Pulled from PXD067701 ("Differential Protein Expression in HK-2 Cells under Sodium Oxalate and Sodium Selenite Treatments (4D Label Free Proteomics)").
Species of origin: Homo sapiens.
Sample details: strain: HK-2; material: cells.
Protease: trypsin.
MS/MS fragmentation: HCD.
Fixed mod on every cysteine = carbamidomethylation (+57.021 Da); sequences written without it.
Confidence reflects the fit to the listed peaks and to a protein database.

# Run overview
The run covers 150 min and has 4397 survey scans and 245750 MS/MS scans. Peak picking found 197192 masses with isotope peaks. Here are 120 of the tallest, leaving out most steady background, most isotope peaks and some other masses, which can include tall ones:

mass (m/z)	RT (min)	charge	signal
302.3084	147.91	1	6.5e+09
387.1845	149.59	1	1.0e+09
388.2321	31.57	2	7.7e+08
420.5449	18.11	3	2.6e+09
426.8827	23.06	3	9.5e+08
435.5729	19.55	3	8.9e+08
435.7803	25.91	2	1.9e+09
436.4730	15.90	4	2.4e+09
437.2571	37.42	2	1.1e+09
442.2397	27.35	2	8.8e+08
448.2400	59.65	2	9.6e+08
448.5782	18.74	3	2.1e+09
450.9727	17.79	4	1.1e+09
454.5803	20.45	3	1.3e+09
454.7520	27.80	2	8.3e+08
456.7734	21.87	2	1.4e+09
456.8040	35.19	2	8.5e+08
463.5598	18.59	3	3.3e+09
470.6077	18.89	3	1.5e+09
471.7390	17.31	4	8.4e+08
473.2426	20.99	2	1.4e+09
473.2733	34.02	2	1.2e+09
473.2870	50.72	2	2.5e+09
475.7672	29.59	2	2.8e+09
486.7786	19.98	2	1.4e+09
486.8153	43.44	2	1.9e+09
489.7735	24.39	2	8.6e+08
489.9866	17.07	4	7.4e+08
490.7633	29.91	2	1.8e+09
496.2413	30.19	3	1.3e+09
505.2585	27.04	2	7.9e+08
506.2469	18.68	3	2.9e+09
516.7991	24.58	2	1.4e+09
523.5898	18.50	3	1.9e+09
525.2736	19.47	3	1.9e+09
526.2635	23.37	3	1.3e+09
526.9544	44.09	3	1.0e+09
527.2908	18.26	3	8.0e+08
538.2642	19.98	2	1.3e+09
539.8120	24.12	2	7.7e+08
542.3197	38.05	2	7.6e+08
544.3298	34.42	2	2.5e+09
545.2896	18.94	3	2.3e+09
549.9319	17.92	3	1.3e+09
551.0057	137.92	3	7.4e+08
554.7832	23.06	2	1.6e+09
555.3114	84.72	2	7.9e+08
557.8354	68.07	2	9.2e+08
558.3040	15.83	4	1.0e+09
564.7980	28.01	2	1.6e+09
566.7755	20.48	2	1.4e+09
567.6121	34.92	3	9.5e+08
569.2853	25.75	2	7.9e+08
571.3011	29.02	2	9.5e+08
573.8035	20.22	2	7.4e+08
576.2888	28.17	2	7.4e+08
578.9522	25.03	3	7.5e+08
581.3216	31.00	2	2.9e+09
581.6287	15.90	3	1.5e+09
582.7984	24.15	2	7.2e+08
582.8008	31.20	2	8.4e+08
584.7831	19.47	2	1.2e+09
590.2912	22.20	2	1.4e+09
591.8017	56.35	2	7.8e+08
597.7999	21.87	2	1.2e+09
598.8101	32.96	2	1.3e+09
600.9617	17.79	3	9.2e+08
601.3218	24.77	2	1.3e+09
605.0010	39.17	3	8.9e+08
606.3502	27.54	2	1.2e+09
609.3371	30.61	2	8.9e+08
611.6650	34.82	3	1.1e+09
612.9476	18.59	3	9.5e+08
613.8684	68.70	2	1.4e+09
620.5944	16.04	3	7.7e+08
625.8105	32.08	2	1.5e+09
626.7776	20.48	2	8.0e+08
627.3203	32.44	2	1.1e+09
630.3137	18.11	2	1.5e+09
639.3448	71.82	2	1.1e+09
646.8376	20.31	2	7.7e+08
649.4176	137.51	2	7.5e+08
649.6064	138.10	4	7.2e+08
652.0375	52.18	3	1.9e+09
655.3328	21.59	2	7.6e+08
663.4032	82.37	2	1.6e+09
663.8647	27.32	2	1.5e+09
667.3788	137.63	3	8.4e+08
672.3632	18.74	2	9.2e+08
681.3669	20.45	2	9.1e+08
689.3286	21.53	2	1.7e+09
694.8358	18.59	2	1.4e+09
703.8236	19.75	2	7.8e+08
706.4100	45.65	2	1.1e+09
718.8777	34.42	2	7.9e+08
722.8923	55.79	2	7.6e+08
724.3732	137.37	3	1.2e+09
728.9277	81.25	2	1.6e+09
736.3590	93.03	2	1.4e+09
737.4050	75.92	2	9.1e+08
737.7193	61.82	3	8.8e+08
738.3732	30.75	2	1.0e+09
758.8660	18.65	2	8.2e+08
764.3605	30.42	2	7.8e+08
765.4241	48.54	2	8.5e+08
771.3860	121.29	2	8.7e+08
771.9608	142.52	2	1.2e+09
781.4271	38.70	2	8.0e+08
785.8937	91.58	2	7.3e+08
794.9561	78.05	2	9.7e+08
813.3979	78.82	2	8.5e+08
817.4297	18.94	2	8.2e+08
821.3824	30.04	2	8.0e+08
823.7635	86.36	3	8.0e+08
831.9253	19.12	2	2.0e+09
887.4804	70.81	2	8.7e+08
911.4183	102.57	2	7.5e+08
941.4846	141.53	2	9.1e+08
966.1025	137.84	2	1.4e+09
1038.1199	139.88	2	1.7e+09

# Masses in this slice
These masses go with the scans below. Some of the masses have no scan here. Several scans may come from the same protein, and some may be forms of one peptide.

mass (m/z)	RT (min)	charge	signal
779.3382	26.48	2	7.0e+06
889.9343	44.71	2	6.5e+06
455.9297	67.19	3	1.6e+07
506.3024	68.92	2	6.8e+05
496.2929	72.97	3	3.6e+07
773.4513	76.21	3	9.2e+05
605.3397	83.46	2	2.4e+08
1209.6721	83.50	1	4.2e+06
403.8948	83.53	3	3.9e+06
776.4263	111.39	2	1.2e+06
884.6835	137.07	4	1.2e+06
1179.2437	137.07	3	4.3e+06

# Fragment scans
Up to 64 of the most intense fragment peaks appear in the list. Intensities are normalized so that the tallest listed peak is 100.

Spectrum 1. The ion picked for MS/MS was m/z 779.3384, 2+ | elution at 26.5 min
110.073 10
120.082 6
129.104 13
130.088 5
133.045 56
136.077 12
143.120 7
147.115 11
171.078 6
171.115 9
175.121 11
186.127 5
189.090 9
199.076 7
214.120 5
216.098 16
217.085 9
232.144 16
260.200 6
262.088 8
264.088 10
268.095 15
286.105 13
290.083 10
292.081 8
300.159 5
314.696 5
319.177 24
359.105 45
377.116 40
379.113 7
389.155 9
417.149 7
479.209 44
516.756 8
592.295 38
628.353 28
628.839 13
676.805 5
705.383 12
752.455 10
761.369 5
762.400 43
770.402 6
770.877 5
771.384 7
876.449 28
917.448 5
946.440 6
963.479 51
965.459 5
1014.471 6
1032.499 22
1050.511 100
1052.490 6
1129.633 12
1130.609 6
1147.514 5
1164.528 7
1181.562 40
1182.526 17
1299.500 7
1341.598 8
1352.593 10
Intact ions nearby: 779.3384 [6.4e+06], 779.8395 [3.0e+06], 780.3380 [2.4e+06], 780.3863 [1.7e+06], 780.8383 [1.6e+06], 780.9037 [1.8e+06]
Rank 1: DTCMSSNGLLCSGR
Match confidence: 99%
From: Integrin beta-3 (ITGB3, P05106)
What each peak is:
- 1050.51: y(10)
- 133.05: imm. C(cam)
- 963.48: y(9)
- 359.11: b(3)-H2O
- 479.21: y(4)
- 762.40: y(7)
- 377.12: b(3)
- 1181.56: y(11)
- 592.30: y(5)
- 876.45: y(8)
- 319.18: y(3)
- 1032.50: y(10)-H2O
- 232.14: y(2)
- 705.38: y(6)
- 175.12: y(1)
- 264.09: internal CM-CO
- 189.09: a(2)
- 217.09: b(2)
- 171.12: internal GL
- 516.76: y(10)-H2O++
- 292.08: internal CM
- 262.09: internal TC
- 1341.60: y(12)
- 379.11: internal CMS
- 199.08: b(2)-H2O
- 143.12: internal GL-CO
- 1164.53: y(11)-NH3

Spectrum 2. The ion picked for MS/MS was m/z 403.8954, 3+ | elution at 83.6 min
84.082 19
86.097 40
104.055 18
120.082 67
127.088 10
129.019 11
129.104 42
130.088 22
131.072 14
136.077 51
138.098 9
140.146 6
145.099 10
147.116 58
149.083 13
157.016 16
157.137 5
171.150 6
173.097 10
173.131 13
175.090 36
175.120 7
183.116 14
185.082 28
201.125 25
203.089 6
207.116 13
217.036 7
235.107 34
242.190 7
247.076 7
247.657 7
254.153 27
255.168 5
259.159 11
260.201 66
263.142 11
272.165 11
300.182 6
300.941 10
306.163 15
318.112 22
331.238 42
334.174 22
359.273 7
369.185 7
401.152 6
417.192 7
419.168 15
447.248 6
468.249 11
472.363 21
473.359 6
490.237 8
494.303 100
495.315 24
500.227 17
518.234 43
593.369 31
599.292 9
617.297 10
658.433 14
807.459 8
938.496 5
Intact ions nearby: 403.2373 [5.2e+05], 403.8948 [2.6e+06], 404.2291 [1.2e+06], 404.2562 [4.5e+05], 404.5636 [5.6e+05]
Rank 1: VTAMDVVYALK
Match confidence: 99%
From: Histone H4 (H4C1, P62805)
What each peak is:
- 494.30: y(4)
- 260.20: y(2)
- 147.12: y(1)
- 136.08: imm. Y
- 518.23: b(5)
- 129.10: y(1)-H2O
- 331.24: y(3)
- 86.10: imm. L/I
- 175.09: internal AM-CO
- 593.37: y(5)
- 254.15: b(3)-H2O
- 201.13: b(2)
- 130.09: y(1)-NH3
- 84.08: imm. K-NH3
- 104.06: imm. M
- 500.23: b(5)-H2O
- 183.12: b(2)-H2O
- 173.13: a(2)
- 272.17: b(3)
- 263.14: internal VY
- 617.30: b(6)
- 599.29: b(6)-H2O
- 490.24: a(5)
- 807.46: y(7)
- 242.19: y(2)-H2O
- 247.66: y(4)++
- 247.08: internal MD
- 203.09: internal AM
- 938.50: y(8)

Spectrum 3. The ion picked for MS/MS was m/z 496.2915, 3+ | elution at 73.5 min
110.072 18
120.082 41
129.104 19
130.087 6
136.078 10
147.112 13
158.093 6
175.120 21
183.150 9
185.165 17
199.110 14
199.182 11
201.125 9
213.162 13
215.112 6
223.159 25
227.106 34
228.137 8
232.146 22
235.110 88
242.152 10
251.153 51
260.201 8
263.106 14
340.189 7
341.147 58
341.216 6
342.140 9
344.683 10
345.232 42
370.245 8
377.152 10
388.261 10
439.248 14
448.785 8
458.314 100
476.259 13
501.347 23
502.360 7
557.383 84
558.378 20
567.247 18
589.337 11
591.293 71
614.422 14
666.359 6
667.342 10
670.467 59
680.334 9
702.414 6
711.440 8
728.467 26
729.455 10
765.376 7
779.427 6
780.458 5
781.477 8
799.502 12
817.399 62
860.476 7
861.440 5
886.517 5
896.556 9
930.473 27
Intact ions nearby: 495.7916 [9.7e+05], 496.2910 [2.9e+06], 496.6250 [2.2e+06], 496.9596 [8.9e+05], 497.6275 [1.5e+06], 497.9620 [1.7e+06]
Rank 1: HLPGADPELVLLGR
Match confidence: 99%
From: Selenoprotein M (SELENOM, Q8WWX9)
What each peak is:
- 458.31: y(4)
- 557.38: y(5)
- 591.29: b(6)
- 817.40: b(8)
- 670.47: y(6)
- 341.15: internal PGAD
- 251.15: b(2)
- 345.23: y(3)
- 227.11: internal PE
- 930.47: b(9)
- 223.16: a(2)
- 232.15: y(2)
- 175.12: y(1)
- 567.25: internal PGADPE
- 110.07: imm. H
- 185.17: internal LV-CO
- 199.11: internal PE-CO
- 213.16: internal LV
- 476.26: b(5)
- 799.50: y(7)
- 344.68: b(7)++
- 896.56: y(8)
- 448.79: y(8)++
- 340.19: internal PEL
- 158.09: y(1)-NH3
- 215.11: y(2)-NH3

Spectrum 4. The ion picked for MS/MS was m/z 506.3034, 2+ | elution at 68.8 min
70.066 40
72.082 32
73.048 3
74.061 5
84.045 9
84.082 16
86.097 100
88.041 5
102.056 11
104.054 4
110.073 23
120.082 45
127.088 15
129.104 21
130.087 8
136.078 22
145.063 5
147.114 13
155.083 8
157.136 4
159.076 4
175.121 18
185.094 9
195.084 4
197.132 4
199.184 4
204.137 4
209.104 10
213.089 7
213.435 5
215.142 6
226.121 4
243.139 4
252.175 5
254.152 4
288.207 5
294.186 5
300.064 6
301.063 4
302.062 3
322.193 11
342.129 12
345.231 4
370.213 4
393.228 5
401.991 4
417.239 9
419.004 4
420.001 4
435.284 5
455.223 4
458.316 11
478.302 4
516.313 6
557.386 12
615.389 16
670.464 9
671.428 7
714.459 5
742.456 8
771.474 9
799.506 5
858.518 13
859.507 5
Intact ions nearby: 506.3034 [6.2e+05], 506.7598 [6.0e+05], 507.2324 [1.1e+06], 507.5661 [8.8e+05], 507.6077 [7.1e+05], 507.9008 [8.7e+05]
Relative to scan 3, this peptide measures about 475.26 Da lighter. Shared peaks include scan 3's y(1), y(3), y(4), y(5), y(6) and y(7). Moved by the same mass: scan 3's b(8) to 342.13 (b(3) here), b(9) to 455.22 (b(4) here).
Rank 1: DPELVLLGR
Match confidence: 98%
From: Selenoprotein M (SELENOM, Q8WWX9)
What each peak is:
- 86.10: imm. L/I
- 70.07: imm. P
- 72.08: imm. V
- 175.12: y(1)
- 557.39: y(5)
- 342.13: b(3)
- 458.32: y(4)
- 102.06: imm. E
- 185.09: a(2)
- 84.05: imm. E-H2O
- 670.46: y(6)
- 213.09: b(2)
- 799.51: y(7)
- 88.04: a(1)
- 455.22: b(4)
- 345.23: y(3)

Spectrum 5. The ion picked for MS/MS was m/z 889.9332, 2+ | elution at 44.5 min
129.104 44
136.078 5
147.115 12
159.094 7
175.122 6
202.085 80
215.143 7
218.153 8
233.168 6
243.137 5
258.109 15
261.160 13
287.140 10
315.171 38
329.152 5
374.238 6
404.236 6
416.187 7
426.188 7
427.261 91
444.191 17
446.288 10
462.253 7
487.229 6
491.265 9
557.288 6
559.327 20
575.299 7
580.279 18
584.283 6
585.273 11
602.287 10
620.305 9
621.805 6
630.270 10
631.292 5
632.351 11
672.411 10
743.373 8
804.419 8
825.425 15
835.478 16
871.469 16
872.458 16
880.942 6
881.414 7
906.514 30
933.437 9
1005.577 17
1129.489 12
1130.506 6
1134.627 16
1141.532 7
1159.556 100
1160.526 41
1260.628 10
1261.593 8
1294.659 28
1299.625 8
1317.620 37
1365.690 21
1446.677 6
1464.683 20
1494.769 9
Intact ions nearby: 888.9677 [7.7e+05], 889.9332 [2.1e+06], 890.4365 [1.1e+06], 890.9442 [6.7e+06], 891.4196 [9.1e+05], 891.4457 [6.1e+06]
Rank 1: SNIFGTPEENQASWAK
Match confidence: 99%
From: Jupiter microtubule associated homolog 1 (JPT1, Q9UK76)
What each peak is:
- 1159.56: y(10)
- 202.09: b(2)
- 129.10: y(1)-H2O
- 315.17: b(3)
- 1317.62: y(12)
- 1464.68: y(13)
- 580.28: y(10)++
- 147.12: y(1)
- 602.29: b(6)-H2O
- 287.14: internal QAS
- 491.27: y(4)
- 620.31: b(6)
- 933.44: y(8)
- 1299.63: y(12)-H2O
- 218.15: y(2)
- 804.42: y(7)
- 1141.53: y(10)-H2O
- 159.09: imm. W
- 881.41: precursor-NH3++
- 880.94: precursor-H2O++
- 621.81: y(11)-H2O++
- 1446.68: y(13)-H2O
- 404.24: y(3)

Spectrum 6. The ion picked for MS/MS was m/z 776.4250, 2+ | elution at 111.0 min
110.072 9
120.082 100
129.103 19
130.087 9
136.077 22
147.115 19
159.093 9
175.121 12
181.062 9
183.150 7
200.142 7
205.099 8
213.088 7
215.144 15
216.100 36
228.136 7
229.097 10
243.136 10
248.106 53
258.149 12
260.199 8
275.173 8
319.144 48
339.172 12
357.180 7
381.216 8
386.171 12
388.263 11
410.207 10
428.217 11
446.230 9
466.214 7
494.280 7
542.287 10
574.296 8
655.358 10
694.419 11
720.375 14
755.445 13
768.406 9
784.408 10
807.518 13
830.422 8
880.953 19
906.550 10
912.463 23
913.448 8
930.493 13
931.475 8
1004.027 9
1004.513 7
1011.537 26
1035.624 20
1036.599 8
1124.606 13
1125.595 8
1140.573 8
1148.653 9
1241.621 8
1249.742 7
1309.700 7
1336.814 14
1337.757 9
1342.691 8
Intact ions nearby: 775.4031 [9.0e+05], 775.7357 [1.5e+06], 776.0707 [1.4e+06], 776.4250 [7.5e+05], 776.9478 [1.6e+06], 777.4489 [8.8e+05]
Rank 1: EINALVQELGFYR
Match confidence: 99%
From: Selenoprotein M (SELENOM, Q8WWX9)
What each peak is:
- 120.08: imm. F
- 1011.54: y(8)
- 912.46: y(7)
- 136.08: imm. Y
- 215.14: a(2)
- 1124.61: y(9)
- 175.12: y(1)
- 339.17: b(3)-H2O
- 428.22: b(4)
- 784.41: y(6)
- 655.36: y(5)
- 243.14: b(2)
- 410.21: b(4)-H2O
- 357.18: b(3)
- 1309.70: y(11)

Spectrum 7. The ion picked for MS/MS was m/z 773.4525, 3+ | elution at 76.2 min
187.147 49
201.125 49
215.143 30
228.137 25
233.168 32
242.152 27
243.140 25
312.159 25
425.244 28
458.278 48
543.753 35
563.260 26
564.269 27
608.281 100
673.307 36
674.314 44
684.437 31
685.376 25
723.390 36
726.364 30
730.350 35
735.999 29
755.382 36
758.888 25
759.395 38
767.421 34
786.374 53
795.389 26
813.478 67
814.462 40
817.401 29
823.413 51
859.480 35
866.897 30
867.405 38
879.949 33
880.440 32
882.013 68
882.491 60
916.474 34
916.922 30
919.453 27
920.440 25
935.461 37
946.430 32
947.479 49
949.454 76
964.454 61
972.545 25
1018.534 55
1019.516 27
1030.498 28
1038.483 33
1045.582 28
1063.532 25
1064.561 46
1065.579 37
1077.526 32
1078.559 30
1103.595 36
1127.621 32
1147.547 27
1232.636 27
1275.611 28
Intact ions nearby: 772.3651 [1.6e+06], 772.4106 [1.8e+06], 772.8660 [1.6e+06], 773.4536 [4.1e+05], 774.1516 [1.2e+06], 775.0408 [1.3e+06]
Rank 1: EVTLIHSQVALADKELLPSVR
Match confidence: 90%
From: Ferroptosis suppressor protein 1 (AIFM2, Q9BRQ8)
What each peak is:
- 813.48: y(7)
- 201.13: a(2)
- 458.28: y(4)
- 767.42: precursor-H2O+++
- 1127.62: y(10)
- 684.44: y(6)
- 425.24: b(4)-H2O
- 1045.58: y(19)++
- 312.16: b(3)-H2O

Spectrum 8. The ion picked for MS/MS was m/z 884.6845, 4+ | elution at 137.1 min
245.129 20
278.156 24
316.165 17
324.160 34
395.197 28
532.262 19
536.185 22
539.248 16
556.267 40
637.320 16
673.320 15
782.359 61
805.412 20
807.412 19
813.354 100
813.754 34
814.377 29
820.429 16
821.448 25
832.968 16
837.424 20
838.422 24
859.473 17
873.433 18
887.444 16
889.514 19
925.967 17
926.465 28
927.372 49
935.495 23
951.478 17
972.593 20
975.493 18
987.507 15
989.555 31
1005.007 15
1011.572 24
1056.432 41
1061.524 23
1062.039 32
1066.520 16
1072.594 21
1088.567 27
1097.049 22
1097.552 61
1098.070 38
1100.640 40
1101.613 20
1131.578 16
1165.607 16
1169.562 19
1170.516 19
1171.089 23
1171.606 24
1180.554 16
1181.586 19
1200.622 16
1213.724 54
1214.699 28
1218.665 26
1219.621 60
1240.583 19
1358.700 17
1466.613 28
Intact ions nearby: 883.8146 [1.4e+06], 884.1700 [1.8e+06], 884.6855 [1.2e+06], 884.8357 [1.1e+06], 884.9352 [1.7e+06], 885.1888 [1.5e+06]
Rank 1: IGFGAFVDKPVSPYMYISPPEALENPCYDMK
Match confidence: 90%
From: Integrin beta-3 (ITGB3, P05106)
What each peak is:
- 782.36: y(13)++
- 927.37: y(7)
- 1056.43: y(8)
- 1466.61: y(12)
- 1218.67: b(12)
- 278.16: y(2)
- 935.50: b(9)
- 805.41: b(15)++
- 807.41: b(8)
- 1200.62: b(12)-H2O

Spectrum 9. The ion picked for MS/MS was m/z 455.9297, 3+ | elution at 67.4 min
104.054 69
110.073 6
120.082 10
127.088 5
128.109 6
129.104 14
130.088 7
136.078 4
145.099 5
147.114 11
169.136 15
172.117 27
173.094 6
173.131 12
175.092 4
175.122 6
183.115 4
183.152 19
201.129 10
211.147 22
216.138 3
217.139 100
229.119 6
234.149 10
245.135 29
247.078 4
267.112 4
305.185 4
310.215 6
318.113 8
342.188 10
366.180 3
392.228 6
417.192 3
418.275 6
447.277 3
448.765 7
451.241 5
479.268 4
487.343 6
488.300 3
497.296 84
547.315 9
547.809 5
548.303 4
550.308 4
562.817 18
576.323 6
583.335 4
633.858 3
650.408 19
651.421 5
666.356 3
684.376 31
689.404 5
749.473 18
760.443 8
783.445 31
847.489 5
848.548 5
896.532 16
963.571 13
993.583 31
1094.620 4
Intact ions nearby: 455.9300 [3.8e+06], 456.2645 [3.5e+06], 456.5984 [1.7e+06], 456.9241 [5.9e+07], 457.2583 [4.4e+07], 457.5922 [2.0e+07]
Compared with scan 2, this peptide measures about 156.10 Da heavier. The peaks in common include that scan's b(2). Moved by the same mass: that scan's y(3) to 487.34 (y(4) here), y(4) to 650.41 (y(5) here), y(5) to 749.47 (y(6) here), y(7) to 963.57 (y(8) here), y(8) to 1094.62 (y(9) here).
Rank 1: VTAMDVVYALKR
Match confidence: 99%
From: Histone H4 (H4C1, P62805)
What each peak is:
- 104.05: imm. M
- 650.41: y(5)
- 749.47: y(6)
- 963.57: y(8)
- 173.13: a(2)
- 201.13: b(2)
- 175.12: y(1)
- 487.34: y(4)
- 848.55: y(7)
- 547.81: y(9)++
- 1094.62: y(9)
- 183.12: b(2)-H2O
- 136.08: imm. Y
- 583.34: y(10)++
- 633.86: y(11)++

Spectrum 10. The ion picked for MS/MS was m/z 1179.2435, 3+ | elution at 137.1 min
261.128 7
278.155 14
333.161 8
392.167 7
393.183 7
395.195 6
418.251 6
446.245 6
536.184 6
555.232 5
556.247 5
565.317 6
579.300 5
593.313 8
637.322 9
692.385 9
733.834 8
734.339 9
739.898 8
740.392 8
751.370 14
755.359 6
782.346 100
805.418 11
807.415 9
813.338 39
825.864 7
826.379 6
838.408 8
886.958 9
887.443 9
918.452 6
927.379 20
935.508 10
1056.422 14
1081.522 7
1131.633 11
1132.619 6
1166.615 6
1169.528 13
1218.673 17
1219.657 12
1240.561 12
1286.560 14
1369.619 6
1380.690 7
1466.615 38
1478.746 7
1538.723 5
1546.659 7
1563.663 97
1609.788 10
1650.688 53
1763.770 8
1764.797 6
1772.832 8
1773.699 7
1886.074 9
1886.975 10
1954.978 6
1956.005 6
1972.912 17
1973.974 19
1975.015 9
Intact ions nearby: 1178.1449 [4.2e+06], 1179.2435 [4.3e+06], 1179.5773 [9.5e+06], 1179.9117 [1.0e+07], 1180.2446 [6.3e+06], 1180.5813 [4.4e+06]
Same neutral mass as scan 8, in a different charge state and at about the same time. The peaks in common include scan 8's b(9), b(12), b(15)++, y(2), y(7), y(8), y(12) and y(13)++.
Rank 1: IGFGAFVDKPVSPYMYISPPEALENPCYDMK
Match confidence: 99%
From: Integrin beta-3 (ITGB3, P05106)
What each peak is:
- 782.35: y(13)++
- 1563.66: y(13)
- 1650.69: y(14)
- 813.34: y(6)
- 1466.62: y(12)
- 927.38: y(7)
- 1218.67: b(12)
- 278.16: y(2)
- 1056.42: y(8)
- 1169.53: y(9)
- 1240.56: y(10)
- 805.42: b(15)++
- 1131.63: b(11)
- 935.51: b(9)
- 1609.79: b(15)
- 807.42: b(8)
- 637.32: internal PPEALE
- 734.34: y(12)++ iso1
- 692.39: b(7)
- 886.96: b(16)++
- 733.83: y(12)++
- 593.31: b(6)
- 333.16: internal GFGA
- 1763.77: y(15)
- 739.90: b(14)++
- 393.18: y(3)
- 1546.66: y(13)-NH3
- 1478.75: b(14)
- 261.13: y(2)-NH3
- 825.86: y(14)++
- 392.17: internal PYM
- 446.25: b(5)
- 395.20: internal PPEA
- 1956.01: b(18)-NH3
- 1954.98: b(18)-H2O
- 536.18: internal PCYD
- 565.32: a(6)
- 418.25: a(5)
- 556.25: y(4)
- 555.23: internal PYMY

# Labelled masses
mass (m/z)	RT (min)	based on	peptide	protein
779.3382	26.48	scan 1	DTCMSSNGLLCSGR	ITGB3
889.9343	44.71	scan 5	SNIFGTPEENQASWAK	JPT1
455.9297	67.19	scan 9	VTAMDVVYALKR	H4C1
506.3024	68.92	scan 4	DPELVLLGR	SELENOM
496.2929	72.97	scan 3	HLPGADPELVLLGR	SELENOM
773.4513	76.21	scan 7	EVTLIHSQVALADKELLPSVR	AIFM2
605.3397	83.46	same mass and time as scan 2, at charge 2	VTAMDVVYALK	H4C1
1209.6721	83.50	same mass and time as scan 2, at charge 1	VTAMDVVYALK	H4C1
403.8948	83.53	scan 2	VTAMDVVYALK	H4C1
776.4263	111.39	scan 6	EINALVQELGFYR	SELENOM
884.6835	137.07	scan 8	IGFGAFVDKPVSPYMYISPPEALENPCYDMK	ITGB3
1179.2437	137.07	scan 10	IGFGAFVDKPVSPYMYISPPEALENPCYDMK	ITGB3

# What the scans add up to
- Scans 1, 8 and 10: 2 peptides of Integrin beta-3 (ITGB3, P05106). These scans cover residues 177-207 and 591-604 of its 788 residues.
- Scans 2 and 9: 2 peptides of Histone H4 (H4C1, P62805). These scans cover residues 82-93 of its 103 residues.
- Scans 3, 4 and 6: 3 peptides of Selenoprotein M (SELENOM, Q8WWX9). These scans cover residues 74-87 and 104-116 of its 145 residues.